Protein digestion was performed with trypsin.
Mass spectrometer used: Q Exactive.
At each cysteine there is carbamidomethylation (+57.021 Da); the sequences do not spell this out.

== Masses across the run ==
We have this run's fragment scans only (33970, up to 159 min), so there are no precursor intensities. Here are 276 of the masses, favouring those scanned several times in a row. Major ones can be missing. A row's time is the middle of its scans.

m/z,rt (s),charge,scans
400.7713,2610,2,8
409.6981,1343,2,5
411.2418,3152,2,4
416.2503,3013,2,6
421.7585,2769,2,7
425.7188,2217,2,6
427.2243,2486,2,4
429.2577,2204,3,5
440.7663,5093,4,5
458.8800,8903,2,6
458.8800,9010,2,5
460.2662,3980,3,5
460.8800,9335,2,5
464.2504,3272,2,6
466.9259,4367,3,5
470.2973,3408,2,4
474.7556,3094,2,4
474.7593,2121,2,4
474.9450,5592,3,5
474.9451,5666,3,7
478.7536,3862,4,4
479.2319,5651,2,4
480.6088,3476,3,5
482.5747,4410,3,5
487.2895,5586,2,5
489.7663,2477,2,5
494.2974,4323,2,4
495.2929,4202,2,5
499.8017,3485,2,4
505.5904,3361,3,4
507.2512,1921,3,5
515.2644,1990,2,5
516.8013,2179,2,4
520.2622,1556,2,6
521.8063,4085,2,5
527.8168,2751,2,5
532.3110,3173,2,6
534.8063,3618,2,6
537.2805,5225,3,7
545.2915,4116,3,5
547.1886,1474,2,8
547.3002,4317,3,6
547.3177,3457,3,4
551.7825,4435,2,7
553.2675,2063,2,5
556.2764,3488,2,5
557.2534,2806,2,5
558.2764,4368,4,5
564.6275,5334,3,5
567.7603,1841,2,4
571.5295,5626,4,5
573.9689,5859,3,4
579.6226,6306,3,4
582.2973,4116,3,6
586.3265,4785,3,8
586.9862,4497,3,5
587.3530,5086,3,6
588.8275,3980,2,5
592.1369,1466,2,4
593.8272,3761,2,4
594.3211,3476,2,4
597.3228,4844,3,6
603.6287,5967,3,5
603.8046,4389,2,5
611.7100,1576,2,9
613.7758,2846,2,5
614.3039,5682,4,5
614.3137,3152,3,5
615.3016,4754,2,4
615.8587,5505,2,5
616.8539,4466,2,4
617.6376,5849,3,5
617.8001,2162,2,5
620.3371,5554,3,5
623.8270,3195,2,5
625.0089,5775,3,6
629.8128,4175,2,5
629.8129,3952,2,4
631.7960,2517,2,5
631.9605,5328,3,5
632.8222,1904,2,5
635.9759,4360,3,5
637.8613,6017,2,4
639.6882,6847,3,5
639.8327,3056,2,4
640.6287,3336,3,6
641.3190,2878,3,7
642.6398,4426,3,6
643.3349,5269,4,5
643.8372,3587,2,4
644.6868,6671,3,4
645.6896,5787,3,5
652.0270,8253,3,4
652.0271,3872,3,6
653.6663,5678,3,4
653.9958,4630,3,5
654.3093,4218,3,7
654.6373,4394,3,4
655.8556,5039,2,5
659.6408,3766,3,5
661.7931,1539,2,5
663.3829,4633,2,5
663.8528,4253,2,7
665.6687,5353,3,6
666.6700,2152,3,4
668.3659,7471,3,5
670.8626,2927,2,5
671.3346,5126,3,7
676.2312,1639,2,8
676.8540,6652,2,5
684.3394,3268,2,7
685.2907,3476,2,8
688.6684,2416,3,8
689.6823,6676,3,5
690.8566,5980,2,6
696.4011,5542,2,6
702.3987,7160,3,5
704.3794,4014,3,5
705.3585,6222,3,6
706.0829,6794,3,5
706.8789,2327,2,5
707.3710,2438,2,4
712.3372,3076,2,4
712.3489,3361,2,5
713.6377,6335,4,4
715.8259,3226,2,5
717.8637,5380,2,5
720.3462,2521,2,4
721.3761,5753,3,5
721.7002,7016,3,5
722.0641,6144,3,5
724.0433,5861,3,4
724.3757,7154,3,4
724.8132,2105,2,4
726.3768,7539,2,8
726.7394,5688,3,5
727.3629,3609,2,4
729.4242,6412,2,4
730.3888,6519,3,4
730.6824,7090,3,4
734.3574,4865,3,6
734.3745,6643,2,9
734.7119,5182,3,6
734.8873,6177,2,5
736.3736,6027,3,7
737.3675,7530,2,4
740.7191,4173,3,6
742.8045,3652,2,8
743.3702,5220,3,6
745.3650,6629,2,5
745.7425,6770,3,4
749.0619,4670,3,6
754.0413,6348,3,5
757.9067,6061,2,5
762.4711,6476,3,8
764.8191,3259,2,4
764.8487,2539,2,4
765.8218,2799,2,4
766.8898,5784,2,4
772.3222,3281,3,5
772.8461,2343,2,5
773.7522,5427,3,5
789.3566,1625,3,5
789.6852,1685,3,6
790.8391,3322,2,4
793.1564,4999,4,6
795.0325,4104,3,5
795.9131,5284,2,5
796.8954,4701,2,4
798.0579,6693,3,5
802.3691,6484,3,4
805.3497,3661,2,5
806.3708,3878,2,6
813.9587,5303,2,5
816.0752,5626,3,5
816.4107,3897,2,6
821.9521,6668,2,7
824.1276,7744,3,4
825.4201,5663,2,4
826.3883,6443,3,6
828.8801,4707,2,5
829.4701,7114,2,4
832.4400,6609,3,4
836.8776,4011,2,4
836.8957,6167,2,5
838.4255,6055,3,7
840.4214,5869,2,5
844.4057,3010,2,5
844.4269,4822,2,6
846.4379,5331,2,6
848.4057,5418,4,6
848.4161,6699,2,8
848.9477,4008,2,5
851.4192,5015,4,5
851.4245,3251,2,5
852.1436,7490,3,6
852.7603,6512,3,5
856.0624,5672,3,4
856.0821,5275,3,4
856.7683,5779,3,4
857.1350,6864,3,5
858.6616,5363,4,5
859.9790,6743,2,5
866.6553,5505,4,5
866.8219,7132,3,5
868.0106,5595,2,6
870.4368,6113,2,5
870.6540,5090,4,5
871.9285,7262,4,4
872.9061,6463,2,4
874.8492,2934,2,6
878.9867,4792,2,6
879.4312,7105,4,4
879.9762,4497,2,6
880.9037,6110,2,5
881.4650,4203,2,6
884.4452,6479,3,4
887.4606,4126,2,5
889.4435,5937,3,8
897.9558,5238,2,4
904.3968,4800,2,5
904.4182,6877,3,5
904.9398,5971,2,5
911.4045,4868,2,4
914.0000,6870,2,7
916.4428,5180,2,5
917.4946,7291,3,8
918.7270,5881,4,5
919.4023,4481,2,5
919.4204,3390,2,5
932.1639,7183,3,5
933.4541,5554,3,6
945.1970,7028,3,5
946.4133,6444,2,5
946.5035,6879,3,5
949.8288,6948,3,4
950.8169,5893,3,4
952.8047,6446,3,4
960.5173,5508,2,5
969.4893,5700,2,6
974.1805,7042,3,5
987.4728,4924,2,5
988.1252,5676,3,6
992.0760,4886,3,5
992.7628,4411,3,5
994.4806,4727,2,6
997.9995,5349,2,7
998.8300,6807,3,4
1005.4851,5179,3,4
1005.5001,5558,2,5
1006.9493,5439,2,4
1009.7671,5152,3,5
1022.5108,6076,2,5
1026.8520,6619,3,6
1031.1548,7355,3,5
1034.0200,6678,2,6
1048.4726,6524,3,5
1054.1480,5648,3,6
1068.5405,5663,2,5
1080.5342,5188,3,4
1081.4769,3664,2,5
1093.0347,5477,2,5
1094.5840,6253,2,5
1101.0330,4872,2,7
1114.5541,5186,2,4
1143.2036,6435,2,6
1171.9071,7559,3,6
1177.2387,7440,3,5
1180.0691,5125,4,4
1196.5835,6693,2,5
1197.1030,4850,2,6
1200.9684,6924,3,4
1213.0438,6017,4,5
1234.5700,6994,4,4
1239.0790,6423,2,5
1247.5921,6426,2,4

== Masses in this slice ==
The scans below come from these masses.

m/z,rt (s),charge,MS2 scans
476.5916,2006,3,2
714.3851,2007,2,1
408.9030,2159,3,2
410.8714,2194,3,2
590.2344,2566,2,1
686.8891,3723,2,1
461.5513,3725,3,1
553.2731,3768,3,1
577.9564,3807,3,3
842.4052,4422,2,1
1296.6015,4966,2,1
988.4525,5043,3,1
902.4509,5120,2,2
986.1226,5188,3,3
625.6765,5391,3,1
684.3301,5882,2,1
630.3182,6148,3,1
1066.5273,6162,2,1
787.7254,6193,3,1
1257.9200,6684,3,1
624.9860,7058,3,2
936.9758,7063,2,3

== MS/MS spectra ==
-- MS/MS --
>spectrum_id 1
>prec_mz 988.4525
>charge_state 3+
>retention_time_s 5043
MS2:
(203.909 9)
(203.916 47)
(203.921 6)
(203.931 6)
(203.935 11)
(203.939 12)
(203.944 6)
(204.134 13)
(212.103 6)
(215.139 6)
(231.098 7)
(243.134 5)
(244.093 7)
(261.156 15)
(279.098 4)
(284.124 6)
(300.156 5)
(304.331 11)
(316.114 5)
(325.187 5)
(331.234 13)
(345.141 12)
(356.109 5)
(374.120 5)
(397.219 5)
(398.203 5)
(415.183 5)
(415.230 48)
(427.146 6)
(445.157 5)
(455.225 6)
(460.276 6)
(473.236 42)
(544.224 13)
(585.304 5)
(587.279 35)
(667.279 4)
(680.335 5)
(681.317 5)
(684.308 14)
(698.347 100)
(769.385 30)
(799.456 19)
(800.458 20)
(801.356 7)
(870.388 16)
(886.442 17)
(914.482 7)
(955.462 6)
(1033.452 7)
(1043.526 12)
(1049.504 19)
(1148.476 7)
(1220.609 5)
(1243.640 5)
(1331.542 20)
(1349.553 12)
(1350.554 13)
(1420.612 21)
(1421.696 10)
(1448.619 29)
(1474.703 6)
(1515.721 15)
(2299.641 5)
Ion assignments: 204.134 -> y2+, 415.230 -> y4+, 698.347 -> y7+, 769.385 -> y8+, 955.462 -> y9+, 1515.721 -> y14+, 684.308 -> b5+, 870.388 -> b6+, 1033.452 -> b7+, 1148.476 -> b8+, 1349.553 -> b10+, 1448.619 -> b11+, 397.219 -> y4-H2O+, 398.203 -> y4-NH3+, 680.335 -> y7-H2O+, 681.317 -> y7-NH3+, 667.279 -> b5-NH3+, 1331.542 -> b10-H2O+, 284.124 -> int. PGE, 1350.554 -> b10+ isotope
Candidate peptides:
* SRNYYWYDNSVPTFTNWAPGEPNGK | 90%

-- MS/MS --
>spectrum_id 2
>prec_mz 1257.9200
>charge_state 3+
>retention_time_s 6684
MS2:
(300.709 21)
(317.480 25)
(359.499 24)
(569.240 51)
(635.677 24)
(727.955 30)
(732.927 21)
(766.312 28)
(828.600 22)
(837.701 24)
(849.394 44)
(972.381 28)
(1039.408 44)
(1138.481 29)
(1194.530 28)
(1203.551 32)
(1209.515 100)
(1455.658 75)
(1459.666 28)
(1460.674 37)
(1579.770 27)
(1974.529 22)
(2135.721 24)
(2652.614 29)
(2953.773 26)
Ion assignments: 766.312 -> y5+, 1039.408 -> y8+, 1138.481 -> y9+, 1209.515 -> y10+, 1455.658 -> y12+, 1194.530 -> b12+
Candidate peptides:
* MDVPPGAPCPTAPEQPNCLVALFVAVGTDYHCMR via the M+1 peak | 60%
* something unlisted | 40%

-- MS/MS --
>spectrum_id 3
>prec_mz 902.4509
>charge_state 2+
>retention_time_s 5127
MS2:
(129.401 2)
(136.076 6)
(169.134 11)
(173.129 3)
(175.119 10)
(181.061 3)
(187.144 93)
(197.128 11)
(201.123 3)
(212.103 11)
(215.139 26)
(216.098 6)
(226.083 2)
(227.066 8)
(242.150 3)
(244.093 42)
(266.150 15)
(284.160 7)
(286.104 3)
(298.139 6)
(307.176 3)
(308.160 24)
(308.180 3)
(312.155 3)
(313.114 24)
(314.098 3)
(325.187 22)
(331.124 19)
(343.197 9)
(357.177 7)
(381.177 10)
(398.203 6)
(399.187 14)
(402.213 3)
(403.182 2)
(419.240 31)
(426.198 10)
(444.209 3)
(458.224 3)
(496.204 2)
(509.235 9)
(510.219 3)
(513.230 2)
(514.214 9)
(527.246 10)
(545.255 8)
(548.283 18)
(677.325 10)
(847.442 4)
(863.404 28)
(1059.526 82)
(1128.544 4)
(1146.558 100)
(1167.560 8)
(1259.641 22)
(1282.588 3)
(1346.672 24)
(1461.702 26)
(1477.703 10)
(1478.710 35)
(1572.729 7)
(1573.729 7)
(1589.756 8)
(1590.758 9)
Ion assignments: no ion series assigned
Candidate peptides: unassigned

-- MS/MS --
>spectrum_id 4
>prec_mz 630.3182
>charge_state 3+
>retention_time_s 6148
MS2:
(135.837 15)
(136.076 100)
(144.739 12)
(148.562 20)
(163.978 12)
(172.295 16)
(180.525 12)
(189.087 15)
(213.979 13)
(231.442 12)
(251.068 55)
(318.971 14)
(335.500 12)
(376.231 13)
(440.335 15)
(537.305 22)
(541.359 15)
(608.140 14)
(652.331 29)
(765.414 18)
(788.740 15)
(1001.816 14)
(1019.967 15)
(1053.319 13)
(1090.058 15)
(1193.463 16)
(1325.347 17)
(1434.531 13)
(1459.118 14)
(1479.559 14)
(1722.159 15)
Ion assignments: 537.305 -> y5+, 652.331 -> y6+, 765.414 -> y7+, 189.087 -> b2+, 136.076 -> Imm-Y
Candidate peptides:
* TSIVDM[+15.9949]AYNLIDSGFVK | 90%

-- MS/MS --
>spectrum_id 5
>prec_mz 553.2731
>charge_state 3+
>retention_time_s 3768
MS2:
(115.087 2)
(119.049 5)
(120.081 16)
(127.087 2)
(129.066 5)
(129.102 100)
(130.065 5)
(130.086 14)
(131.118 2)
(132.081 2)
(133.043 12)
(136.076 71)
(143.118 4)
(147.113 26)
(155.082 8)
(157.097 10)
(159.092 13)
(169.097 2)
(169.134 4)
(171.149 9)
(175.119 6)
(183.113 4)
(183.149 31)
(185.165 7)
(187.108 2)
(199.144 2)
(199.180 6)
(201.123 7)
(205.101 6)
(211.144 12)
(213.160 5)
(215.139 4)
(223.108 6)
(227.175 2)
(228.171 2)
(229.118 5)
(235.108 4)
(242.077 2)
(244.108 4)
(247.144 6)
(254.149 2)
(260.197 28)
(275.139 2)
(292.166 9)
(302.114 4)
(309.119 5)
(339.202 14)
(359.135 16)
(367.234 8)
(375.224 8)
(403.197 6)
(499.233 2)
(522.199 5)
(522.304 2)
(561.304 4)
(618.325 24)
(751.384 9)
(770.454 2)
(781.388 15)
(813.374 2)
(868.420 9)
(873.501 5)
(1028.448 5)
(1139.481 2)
Ion assignments: 147.113 -> y1+, 260.197 -> y2+, 375.224 -> y3+, 561.304 -> y4+, 618.325 -> y5+, 781.388 -> y6+, 868.420 -> y7+, 1028.448 -> y8+, 292.166 -> b2+, 129.102 -> y1-H2O+, 130.086 -> y1-NH3+, 1139.481 -> y9-NH3+, 275.139 -> b2-NH3+, 339.202 -> int. PIQ, 359.135 -> int. GWD, 499.233 -> int. PIQC, 522.199 -> int. YGWD, 133.043 -> Imm-C(cam), 136.076 -> Imm-Y, 159.092 -> Imm-W
Candidate peptides:
* YKPIQCSYGWDLK | 99%

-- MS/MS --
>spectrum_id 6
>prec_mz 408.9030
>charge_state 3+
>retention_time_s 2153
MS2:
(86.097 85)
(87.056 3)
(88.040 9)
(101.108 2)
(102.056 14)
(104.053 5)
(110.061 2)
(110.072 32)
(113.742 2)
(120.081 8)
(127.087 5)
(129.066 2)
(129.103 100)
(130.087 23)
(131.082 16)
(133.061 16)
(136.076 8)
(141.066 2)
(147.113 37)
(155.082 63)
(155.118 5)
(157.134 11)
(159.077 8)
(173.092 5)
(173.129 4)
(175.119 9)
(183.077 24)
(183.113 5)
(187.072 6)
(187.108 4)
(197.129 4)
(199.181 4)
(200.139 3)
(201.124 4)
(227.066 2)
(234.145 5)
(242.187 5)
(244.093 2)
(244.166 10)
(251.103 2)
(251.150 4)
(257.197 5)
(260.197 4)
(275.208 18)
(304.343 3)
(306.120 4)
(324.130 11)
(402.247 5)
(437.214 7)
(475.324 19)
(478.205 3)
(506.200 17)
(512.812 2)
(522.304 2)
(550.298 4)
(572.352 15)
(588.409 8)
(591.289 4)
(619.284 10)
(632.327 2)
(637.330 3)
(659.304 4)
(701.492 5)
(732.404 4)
Ion assignments: 147.113 -> y1+, 275.208 -> y2+, 475.324 -> y4+, 588.409 -> y5+, 701.492 -> y6+, 512.812 -> y9++, 129.103 -> y1-H2O+, 130.087 -> y1-NH3+, 257.197 -> y2-H2O+, 183.077 -> b2-H2O+, 506.200 -> b5-H2O+, 619.284 -> b6-H2O+, 102.056 -> a1+, 173.092 -> a2+, 129.066 -> int. AG, 159.077 -> int. GE-CO, 173.129 -> int. IS-CO, 183.113 -> int. IS-H2O, 187.072 -> int. GE, 201.124 -> int. IS, 242.187 -> int. IK, 251.150 -> int. HL, 306.120 -> int. GEH-H2O, 324.130 -> int. GEH, 437.214 -> int. GEHL, 86.097 -> Imm-L/I, 101.108 -> Imm-K, 110.072 -> Imm-H
Candidate peptides:
* EAGEHLISIKK | 99%

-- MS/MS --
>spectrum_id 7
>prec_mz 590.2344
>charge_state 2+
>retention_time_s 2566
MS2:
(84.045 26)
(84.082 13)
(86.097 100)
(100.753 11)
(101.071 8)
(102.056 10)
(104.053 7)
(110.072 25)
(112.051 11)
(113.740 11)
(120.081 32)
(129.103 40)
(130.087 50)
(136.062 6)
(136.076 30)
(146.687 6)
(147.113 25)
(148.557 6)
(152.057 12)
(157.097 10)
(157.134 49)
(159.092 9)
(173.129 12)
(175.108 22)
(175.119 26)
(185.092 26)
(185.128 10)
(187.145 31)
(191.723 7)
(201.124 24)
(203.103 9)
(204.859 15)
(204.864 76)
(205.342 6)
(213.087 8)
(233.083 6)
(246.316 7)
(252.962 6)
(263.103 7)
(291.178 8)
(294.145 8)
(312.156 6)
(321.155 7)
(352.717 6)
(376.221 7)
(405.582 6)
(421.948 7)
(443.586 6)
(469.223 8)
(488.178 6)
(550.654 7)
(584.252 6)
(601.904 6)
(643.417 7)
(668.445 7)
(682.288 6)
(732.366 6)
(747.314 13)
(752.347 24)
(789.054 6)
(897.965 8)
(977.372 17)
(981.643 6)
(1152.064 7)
Ion assignments: 175.119 -> y1+, 469.223 -> y3+, 584.252 -> y4+, 747.314 -> y5+, 977.372 -> y7+, 203.103 -> b2+, 321.155 -> y2-NH3+, 185.092 -> b2-H2O+, 175.108 -> a2+, 104.053 -> Imm-M, 136.076 -> Imm-Y
Candidate peptides:
* TTDDYDMYR | 90%

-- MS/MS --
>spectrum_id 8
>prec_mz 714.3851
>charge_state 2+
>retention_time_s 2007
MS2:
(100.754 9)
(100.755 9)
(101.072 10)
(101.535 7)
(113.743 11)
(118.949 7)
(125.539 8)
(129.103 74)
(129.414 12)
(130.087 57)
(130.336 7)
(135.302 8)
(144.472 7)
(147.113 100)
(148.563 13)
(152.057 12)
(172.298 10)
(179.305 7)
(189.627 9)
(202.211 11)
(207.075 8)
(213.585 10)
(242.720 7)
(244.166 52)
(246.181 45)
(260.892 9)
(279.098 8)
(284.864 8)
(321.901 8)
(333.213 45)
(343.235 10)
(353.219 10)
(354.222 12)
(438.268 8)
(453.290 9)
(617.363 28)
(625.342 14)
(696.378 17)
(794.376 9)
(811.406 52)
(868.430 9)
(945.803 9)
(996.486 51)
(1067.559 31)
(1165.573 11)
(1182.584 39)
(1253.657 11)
Ion assignments: 147.113 -> y1+, 246.181 -> y2+, 333.213 -> y3+, 617.363 -> y6+, 625.342 -> b6+, 696.378 -> b7+, 811.406 -> b8+, 868.430 -> b9+, 996.486 -> b10+, 1182.584 -> b12+, 129.103 -> y1-H2O+, 130.087 -> y1-NH3+, 1253.657 -> y13-H2O+, 794.376 -> b8-NH3+, 101.072 -> Imm-Q
Candidate peptides:
* RLGSPNADGQVSVK | 99%

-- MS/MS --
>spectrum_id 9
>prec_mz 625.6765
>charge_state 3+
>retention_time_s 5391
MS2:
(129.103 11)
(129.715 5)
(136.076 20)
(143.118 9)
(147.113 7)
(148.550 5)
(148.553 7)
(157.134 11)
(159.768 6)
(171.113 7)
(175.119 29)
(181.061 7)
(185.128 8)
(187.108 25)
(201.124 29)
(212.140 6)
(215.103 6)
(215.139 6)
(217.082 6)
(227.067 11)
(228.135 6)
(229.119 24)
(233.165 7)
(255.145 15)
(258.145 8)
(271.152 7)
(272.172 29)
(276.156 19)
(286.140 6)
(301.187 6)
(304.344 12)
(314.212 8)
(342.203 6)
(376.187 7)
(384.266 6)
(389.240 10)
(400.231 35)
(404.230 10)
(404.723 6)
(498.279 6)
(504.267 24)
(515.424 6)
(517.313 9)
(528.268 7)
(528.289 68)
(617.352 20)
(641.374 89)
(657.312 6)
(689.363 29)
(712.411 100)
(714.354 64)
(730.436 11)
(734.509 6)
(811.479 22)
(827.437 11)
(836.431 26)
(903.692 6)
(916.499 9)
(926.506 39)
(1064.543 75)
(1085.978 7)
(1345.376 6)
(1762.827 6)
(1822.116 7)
Ion assignments: 175.119 -> y1+, 272.172 -> y2+, 400.231 -> y3+, 528.289 -> y4+, 641.374 -> y5+, 712.411 -> y6+, 811.479 -> y7+, 926.506 -> y8+, 404.230 -> b3+, 517.313 -> b4+, 689.363 -> b6+, 836.431 -> b7+, 1064.543 -> b9+, 255.145 -> y2-NH3+, 143.118 -> int. IG-CO, 157.134 -> int. AI-CO, 171.113 -> int. IG, 185.128 -> int. AI, 187.108 -> int. DV-CO, 201.124 -> int. ID-CO, 215.103 -> int. DV, 229.119 -> int. ID, 286.140 -> int. IGD, 376.187 -> int. DFI
Candidate peptides:
* KFQIGDFIDVAIQQPR | 99%
Apparently also in the isolation window: NRLNSELEDALIDLEK, charge 3, m/z 624.66; its peaks: 147.113 -> y1+, 271.152 -> b2+, 276.156 -> y2+, 389.240 -> y3+, 498.279 -> b4+, 504.267 -> y4+, 617.352 -> y5+, 714.354 -> b6+, 730.436 -> y6+, 827.437 -> b7+, 916.499 -> y8+

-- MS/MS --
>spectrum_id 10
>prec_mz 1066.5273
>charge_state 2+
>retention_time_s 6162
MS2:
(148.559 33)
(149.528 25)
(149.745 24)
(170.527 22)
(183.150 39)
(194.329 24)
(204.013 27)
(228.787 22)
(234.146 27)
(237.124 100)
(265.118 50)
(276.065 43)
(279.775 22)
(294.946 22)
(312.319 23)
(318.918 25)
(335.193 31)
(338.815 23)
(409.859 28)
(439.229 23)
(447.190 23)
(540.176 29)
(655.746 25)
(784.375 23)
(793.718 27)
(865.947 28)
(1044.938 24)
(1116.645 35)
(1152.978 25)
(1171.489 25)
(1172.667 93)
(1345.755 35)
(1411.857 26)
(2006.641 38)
Ion assignments: 234.146 -> y2+, 335.193 -> y3+, 1172.667 -> y11+, 265.118 -> b2+, 540.176 -> b4+, 237.124 -> a2+
Candidate peptides:
* TYCDFTTAGGPWTLLLTSK | 90%

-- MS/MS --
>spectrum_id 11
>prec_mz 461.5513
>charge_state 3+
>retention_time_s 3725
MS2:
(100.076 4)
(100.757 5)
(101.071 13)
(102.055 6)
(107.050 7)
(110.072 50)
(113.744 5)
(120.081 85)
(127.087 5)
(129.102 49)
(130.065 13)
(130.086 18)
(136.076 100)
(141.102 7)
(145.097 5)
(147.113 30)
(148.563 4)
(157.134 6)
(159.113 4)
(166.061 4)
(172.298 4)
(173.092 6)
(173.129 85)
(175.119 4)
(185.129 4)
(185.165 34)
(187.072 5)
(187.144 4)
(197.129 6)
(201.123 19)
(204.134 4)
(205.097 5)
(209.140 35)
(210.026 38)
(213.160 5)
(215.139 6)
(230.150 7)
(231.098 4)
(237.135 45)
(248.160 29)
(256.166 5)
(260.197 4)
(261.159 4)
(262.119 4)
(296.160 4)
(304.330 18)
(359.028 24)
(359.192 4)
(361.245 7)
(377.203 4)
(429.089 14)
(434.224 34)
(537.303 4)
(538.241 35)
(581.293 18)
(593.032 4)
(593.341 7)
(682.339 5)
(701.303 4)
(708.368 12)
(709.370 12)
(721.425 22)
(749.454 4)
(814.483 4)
Ion assignments: 147.113 -> y1+, 248.160 -> y2+, 377.203 -> y3+, 434.224 -> y4+, 581.293 -> y5+, 682.339 -> y6+, 237.135 -> b2+, 538.241 -> b4+, 701.303 -> b5+, 129.102 -> y1-H2O+, 130.086 -> y1-NH3+, 230.150 -> y2-H2O+, 359.192 -> y3-H2O+, 209.140 -> a2+, 187.072 -> int. GE, 205.097 -> int. FG, 231.098 -> int. ET, 102.055 -> Imm-E, 110.072 -> Imm-H, 120.081 -> Imm-F, 136.076 -> Imm-Y
Candidate peptides:
* HVWDYTFGETK | 99%

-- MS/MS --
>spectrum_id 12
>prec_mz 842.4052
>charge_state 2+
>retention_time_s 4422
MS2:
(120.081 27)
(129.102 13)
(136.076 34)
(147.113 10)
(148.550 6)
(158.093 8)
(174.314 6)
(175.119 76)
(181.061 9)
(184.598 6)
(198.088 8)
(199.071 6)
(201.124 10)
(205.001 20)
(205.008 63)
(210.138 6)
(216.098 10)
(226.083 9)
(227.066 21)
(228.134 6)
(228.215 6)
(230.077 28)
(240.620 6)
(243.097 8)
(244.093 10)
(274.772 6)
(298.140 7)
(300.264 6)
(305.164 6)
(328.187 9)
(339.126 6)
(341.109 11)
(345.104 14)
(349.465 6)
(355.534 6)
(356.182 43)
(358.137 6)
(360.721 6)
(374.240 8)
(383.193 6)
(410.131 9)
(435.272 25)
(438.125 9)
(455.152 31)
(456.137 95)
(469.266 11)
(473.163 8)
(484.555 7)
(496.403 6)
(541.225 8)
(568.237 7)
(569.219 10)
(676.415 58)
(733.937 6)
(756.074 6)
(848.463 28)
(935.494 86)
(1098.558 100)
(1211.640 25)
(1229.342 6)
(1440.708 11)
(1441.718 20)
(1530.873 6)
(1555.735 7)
Ion assignments: 175.119 -> y1+, 435.272 -> y3+, 676.415 -> y5+, 848.463 -> y7+, 935.494 -> y8+, 1098.558 -> y9+, 1440.708 -> y13+, 1555.735 -> y14+, 244.093 -> b2+, 358.137 -> b4+, 158.093 -> y1-NH3+, 226.083 -> b2-H2O+, 227.066 -> b2-NH3+, 341.109 -> b4-NH3+, 568.237 -> b6-H2O+, 569.219 -> b6-NH3+, 216.098 -> a2+, 230.077 -> int. DGG, 120.081 -> Imm-F, 136.076 -> Imm-Y
Candidate peptides:
* QDGGEVYSGDQIFLR | 99%

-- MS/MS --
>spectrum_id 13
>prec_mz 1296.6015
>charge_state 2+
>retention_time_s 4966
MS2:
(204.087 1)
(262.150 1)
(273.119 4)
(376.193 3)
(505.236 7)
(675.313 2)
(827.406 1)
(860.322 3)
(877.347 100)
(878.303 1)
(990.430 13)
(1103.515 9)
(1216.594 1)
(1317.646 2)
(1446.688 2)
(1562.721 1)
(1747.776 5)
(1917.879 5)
Ion assignments: 262.150 -> y2+, 376.193 -> y3+, 505.236 -> y4+, 877.347 -> y7+, 990.430 -> y8+, 1103.515 -> y9+, 1216.594 -> y10+, 1317.646 -> y11+, 1446.688 -> y12+, 1747.776 -> y15+, 1917.879 -> y17+, 273.119 -> b3+, 675.313 -> b7+, 860.322 -> y7-NH3+, 827.406 -> b9-H2O+
Candidate peptides:
* GTNLTGMGLGEDETILIPCDENSR | 99%

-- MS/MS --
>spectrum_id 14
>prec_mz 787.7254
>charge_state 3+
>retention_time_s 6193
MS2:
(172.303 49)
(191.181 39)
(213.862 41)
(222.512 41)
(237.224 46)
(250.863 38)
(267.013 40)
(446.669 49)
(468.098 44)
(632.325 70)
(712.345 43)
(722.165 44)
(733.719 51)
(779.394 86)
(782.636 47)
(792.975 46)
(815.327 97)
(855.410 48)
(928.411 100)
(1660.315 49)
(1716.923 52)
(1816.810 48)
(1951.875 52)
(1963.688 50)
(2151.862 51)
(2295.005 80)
Ion assignments: 632.325 -> y6+, 779.394 -> y7+, 815.327 -> b8+, 928.411 -> b9+
Candidate peptides:
* RGDQDGGEILVEAELFLDEGAK | 60%
* something unlisted | 40%

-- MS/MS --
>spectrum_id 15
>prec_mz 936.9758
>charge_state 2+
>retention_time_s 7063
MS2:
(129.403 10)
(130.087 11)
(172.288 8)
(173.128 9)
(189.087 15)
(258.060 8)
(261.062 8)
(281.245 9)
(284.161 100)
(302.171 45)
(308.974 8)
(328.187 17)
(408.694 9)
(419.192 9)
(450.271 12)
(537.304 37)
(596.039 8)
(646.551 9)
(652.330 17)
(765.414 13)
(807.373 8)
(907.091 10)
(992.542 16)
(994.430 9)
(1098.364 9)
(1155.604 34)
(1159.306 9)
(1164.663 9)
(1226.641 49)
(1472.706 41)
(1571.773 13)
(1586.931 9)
Against scan 4, this peptide measures about 16.00 Da lighter. Shared peaks include that scan's b2+, y5+, y6+ and y7+.
Ion assignments: 450.271 -> y4+, 537.304 -> y5+, 652.330 -> y6+, 765.414 -> y7+, 992.542 -> y9+, 1155.604 -> y10+, 1226.641 -> y11+, 1472.706 -> y13+, 1571.773 -> y14+, 189.087 -> b2+, 302.171 -> b3+, 130.087 -> y1-NH3+, 284.161 -> b3-H2O+, 328.187 -> int. IVD
Candidate peptides:
* TSIVDMAYNLIDSGFVK | 99%

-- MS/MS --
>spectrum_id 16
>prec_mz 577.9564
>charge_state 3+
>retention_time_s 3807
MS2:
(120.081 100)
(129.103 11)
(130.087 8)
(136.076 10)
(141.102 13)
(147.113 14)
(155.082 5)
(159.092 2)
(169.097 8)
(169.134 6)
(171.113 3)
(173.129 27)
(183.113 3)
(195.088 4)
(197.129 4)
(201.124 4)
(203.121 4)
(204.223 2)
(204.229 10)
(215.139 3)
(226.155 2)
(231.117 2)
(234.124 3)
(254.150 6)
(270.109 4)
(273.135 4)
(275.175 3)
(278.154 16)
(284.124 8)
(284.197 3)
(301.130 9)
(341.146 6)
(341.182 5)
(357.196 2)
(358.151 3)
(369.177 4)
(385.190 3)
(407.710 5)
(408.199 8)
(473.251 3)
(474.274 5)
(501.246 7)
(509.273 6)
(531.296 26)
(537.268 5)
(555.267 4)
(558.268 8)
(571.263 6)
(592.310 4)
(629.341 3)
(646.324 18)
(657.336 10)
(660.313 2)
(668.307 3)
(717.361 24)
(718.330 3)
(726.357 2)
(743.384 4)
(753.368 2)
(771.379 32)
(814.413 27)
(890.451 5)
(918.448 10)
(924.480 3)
Ion assignments: 147.113 -> y1+, 278.154 -> y2+, 474.274 -> y4+, 531.296 -> y5+, 646.324 -> y6+, 717.361 -> y7+, 814.413 -> y8+, 407.710 -> y8++, 201.124 -> b2+, 501.246 -> b4+, 558.268 -> b5+, 657.336 -> b6+, 771.379 -> b7+, 918.448 -> b8+, 129.103 -> y1-H2O+, 130.087 -> y1-NH3+, 183.113 -> b2-H2O+, 753.368 -> b7-H2O+, 173.129 -> a2+, 473.251 -> a4+, 629.341 -> a6+, 743.384 -> a7+, 890.451 -> a8+, 141.102 -> int. PA-CO, 155.082 -> int. GP, 169.097 -> int. PA, 169.134 -> int. PV-CO, 195.088 -> int. HG, 197.129 -> int. PV, 203.121 -> int. VM-CO, 231.117 -> int. VM, 254.150 -> int. GPV, 270.109 -> int. DGP, 273.135 -> int. YH-CO, 284.124 -> int. PAD, 301.130 -> int. YH, 341.146 -> int. PADG, 358.151 -> int. YHG, 369.177 -> int. DGPV, 385.190 -> int. GPVM, 408.199 -> int. HGVN, 537.268 -> int. PADGPV, 120.081 -> Imm-F, 136.076 -> Imm-Y
Candidate peptides:
* SIYHGVNFPADGPVMK | 99%

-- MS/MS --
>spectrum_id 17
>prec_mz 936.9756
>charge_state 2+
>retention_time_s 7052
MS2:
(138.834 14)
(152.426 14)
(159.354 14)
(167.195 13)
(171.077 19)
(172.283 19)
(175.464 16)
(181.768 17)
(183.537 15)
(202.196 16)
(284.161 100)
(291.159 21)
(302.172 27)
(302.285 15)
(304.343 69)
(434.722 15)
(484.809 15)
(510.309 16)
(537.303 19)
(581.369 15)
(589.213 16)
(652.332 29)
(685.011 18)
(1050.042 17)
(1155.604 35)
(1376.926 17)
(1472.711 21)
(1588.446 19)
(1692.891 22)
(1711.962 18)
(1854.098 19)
Same precursor as scan 15 and at about the same time. Shared peaks include scan 15's b3+, y5+, y6+, y10+ and y13+.
Ion assignments: 537.303 -> y5+, 652.332 -> y6+, 1155.604 -> y10+, 1472.711 -> y13+, 302.172 -> b3+, 171.077 -> b2-H2O+, 284.161 -> b3-H2O+
Candidate peptides:
* TSIVDMAYNLIDSGFVK | 90%

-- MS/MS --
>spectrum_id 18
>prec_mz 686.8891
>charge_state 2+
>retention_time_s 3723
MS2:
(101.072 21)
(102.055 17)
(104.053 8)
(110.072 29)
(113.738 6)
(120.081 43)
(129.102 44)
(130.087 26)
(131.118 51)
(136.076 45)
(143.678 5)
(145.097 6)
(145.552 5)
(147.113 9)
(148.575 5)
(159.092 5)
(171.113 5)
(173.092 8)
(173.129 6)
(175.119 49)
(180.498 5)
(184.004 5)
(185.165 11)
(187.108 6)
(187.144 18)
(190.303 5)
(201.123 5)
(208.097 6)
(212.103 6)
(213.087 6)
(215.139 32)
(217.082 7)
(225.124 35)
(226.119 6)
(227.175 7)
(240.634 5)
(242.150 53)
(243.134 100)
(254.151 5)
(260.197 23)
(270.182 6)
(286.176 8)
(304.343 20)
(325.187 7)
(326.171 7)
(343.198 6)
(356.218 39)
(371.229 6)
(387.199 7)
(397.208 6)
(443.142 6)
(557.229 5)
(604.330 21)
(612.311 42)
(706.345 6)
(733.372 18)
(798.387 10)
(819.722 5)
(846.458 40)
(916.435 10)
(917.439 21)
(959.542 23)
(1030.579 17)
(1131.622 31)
Ion assignments: 147.113 -> y1+, 260.197 -> y2+, 604.330 -> y5+, 733.372 -> y6+, 846.458 -> y7+, 959.542 -> y8+, 1030.579 -> y9+, 1131.622 -> y10+, 242.150 -> b2+, 343.198 -> b3+, 129.102 -> y1-H2O+, 130.087 -> y1-NH3+, 371.229 -> y3-H2O+, 225.124 -> b2-NH3+, 325.187 -> b3-H2O+, 326.171 -> b3-NH3+, 397.208 -> b4-NH3+, 286.176 -> int. TAL, 356.218 -> int. LLE, 101.072 -> Imm-Q, 102.055 -> Imm-E
Candidate peptides:
* LQTALLESQELK | 99%

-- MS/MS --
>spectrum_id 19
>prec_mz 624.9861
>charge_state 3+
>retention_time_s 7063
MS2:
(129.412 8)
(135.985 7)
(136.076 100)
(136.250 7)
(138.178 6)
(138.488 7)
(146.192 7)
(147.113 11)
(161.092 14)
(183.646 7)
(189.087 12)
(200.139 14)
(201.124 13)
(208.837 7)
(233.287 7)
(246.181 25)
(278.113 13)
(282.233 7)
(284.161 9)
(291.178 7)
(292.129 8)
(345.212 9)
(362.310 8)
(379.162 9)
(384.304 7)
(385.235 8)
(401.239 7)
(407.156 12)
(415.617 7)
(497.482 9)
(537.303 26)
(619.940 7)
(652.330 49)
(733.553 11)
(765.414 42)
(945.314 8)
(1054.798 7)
Same neutral mass as scan 15, in a different charge state and at about the same time. Shared peaks include that scan's b2+, y5+, y6+ and y7+.
Ion assignments: 147.113 -> y1+, 246.181 -> y2+, 537.303 -> y5+, 652.330 -> y6+, 765.414 -> y7+, 189.087 -> b2+, 401.239 -> b4+, 284.161 -> b3-H2O+, 161.092 -> a2+, 201.124 -> int. SI, 278.113 -> int. YN, 292.129 -> int. SGF, 407.156 -> int. DSGF, 136.076 -> Imm-Y
Candidate peptides:
* TSIVDMAYNLIDSGFVK | 90%

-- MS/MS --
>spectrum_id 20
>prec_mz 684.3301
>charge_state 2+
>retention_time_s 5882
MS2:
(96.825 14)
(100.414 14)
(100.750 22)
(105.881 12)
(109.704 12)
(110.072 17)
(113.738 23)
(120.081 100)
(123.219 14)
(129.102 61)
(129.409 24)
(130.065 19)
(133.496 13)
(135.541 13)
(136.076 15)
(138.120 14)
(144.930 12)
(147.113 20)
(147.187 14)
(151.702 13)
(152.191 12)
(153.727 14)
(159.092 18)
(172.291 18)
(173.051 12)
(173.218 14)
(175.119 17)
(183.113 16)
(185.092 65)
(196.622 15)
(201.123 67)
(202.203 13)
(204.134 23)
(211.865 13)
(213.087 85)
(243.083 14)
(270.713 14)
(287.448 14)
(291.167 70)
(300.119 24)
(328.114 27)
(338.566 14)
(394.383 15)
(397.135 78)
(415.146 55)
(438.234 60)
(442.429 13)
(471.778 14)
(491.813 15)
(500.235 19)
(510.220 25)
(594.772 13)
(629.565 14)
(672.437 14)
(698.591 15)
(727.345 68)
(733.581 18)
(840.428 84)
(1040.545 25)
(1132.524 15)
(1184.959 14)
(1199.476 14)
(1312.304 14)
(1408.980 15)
Ion assignments: 147.113 -> y1+, 204.134 -> y2+, 291.167 -> y3+, 438.234 -> y4+, 727.345 -> y7+, 840.428 -> y8+, 1040.545 -> y10+, 213.087 -> b2+, 328.114 -> b3+, 415.146 -> b4+, 129.102 -> y1-H2O+, 397.135 -> b4-H2O+, 510.220 -> b5-H2O+, 185.092 -> a2+, 300.119 -> a3+, 183.113 -> int. SL-H2O, 201.123 -> int. SL, 120.081 -> Imm-F
Candidate peptides:
* DPDSLLSAMFSGK | 99%

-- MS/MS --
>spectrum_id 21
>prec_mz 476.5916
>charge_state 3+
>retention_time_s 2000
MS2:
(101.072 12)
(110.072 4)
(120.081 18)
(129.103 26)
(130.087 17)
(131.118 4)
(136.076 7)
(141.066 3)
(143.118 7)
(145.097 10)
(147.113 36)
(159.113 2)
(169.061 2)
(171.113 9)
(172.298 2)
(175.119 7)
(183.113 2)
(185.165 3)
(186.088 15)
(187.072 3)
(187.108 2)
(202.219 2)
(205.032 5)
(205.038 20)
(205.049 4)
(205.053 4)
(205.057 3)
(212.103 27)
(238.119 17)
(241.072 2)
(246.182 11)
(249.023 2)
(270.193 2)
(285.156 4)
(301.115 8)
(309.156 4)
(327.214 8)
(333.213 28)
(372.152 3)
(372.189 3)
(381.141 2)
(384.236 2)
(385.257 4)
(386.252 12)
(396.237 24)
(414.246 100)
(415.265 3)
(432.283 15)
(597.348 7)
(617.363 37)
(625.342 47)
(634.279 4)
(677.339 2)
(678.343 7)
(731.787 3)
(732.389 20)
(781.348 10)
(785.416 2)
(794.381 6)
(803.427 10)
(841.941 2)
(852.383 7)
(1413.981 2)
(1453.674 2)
The same neutral mass as scan 8, at another charge and at about the same time. The peaks in common include that scan's b6+, y1+, y2+, y3+ and y6+.
Ion assignments: 147.113 -> y1+, 246.182 -> y2+, 333.213 -> y3+, 432.283 -> y4+, 617.363 -> y6+, 732.389 -> y7+, 803.427 -> y8+, 270.193 -> b2+, 327.214 -> b3+, 414.246 -> b4+, 625.342 -> b6+, 129.103 -> y1-H2O+, 130.087 -> y1-NH3+, 785.416 -> y8-H2O+, 396.237 -> b4-H2O+, 794.381 -> b8-NH3+, 386.252 -> a4+, 597.348 -> a6+, 143.118 -> int. LG-CO, 159.113 -> int. VS-CO, 171.113 -> int. LG, 186.088 -> int. NA, 187.072 -> int. AD, 187.108 -> int. VS, 212.103 -> int. PN, 285.156 -> int. GQV, 301.115 -> int. NAD, 372.152 -> int. ADGQ, 372.189 -> int. GQVS, 101.072 -> Imm-Q
Candidate peptides:
* RLGSPNADGQVSVK | 99%

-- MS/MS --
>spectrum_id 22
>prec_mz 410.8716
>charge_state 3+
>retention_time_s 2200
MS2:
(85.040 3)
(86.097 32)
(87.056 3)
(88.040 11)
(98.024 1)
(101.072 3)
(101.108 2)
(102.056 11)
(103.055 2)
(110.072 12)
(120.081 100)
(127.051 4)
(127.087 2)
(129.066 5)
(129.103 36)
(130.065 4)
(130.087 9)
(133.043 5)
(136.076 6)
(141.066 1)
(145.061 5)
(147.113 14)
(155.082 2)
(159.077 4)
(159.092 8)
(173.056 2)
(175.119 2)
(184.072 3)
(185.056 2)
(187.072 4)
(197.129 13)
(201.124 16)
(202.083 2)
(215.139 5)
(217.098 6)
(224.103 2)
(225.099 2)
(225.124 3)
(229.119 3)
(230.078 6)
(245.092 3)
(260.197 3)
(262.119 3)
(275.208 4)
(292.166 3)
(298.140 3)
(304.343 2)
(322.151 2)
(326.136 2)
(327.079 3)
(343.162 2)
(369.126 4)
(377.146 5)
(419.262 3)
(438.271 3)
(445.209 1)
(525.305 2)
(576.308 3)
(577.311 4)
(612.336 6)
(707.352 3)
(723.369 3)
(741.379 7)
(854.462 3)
Ion assignments: 147.113 -> y1+, 275.208 -> y2+, 438.271 -> y3+, 525.305 -> y4+, 612.336 -> y5+, 741.379 -> y6+, 854.462 -> y7+, 262.119 -> b2+, 377.146 -> b3+, 129.103 -> y1-H2O+, 130.087 -> y1-NH3+, 723.369 -> y6-H2O+, 245.092 -> b2-NH3+, 201.124 -> int. DL-CO, 202.083 -> int. ND-CO, 229.119 -> int. DL, 230.078 -> int. ND, 292.166 -> int. YK, 343.162 -> int. NDL, 86.097 -> Imm-L/I, 87.056 -> Imm-N, 88.040 -> Imm-D, 101.108 -> Imm-K, 102.056 -> Imm-E, 120.081 -> Imm-F, 136.076 -> Imm-Y
Candidate peptides:
* FNDLESSYKK | 99%

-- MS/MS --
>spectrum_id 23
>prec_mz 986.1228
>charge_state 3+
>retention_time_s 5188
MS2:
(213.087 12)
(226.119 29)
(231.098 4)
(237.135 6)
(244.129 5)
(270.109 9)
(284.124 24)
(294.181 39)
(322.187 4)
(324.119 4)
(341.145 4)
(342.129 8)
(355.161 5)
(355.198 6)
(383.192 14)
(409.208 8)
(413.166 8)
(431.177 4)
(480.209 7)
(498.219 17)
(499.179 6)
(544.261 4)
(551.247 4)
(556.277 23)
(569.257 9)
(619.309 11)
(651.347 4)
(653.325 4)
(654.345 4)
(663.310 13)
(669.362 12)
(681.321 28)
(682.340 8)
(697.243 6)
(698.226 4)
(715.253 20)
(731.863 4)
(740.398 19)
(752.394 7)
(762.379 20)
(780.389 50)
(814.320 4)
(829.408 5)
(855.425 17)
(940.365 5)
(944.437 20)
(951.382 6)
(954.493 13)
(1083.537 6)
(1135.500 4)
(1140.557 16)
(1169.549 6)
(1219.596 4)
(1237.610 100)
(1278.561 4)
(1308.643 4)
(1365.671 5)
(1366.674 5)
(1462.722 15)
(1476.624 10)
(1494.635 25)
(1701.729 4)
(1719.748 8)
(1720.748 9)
Ion assignments: 294.181 -> y2+, 409.208 -> y3+, 556.277 -> y4+, 669.362 -> y5+, 740.398 -> y6+, 855.425 -> y7+, 954.493 -> y8+, 1083.537 -> y9+, 1140.557 -> y10+, 1237.610 -> y11+, 619.309 -> y11++, 1308.643 -> y12+, 1365.671 -> y13+, 1462.722 -> y14+, 731.863 -> y14++, 231.098 -> b2+, 431.177 -> b4+, 544.261 -> b5+, 681.321 -> b6+, 780.389 -> b7+, 1278.561 -> b12+, 1494.635 -> b14+, 1719.748 -> b17+, 651.347 -> y5-H2O+, 1219.596 -> y11-H2O+, 213.087 -> b2-H2O+, 342.129 -> b3-H2O+, 413.166 -> b4-H2O+, 663.310 -> b6-H2O+, 762.379 -> b7-H2O+, 1476.624 -> b14-H2O+, 1701.729 -> b17-H2O+, 1135.500 -> b23-H2O++, 653.325 -> a6+, 752.394 -> a7+, 226.119 -> int. PGA, 237.135 -> int. HV, 270.109 -> int. DPG, 284.124 -> int. PGE, 322.187 -> int. AIH, 341.145 -> int. DPGA, 355.161 -> int. APGE, 383.192 -> int. PGEV, 498.219 -> int. PGEVD, 499.179 -> int. PDNGD, 569.257 -> int. PGEVDA, 1366.674 -> y13+ isotope, 1720.748 -> b17+ isotope
Candidate peptides:
* ETEAIHVPDNGDTDPGAPGEVDAIFDFK | 99%

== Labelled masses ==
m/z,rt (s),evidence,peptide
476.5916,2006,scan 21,RLGSPNADGQVSVK
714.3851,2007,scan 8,RLGSPNADGQVSVK
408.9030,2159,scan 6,EAGEHLISIKK
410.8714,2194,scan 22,FNDLESSYKK
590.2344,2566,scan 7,TTDDYDMYR
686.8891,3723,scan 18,LQTALLESQELK
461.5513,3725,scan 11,HVWDYTFGETK
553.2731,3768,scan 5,YKPIQCSYGWDLK
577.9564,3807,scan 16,SIYHGVNFPADGPVMK
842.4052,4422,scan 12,QDGGEVYSGDQIFLR
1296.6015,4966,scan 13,GTNLTGMGLGEDETILIPCDENSR
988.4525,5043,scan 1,SRNYYWYDNSVPTFTNWAPGEPNGK
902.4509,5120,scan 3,unassigned
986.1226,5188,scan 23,ETEAIHVPDNGDTDPGAPGEVDAIFDFK
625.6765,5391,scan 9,KFQIGDFIDVAIQQPR
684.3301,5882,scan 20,DPDSLLSAMFSGK
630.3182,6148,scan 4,TSIVDM[+15.9949]AYNLIDSGFVK
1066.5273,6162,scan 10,TYCDFTTAGGPWTLLLTSK
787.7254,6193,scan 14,RGDQDGGEILVEAELFLDEGAK (uncertain)
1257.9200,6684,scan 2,MDVPPGAPCPTAPEQPNCLVALFVAVGTDYHCMR via the M+1 peak (uncertain)
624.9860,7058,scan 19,TSIVDMAYNLIDSGFVK
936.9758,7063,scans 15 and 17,TSIVDMAYNLIDSGFVK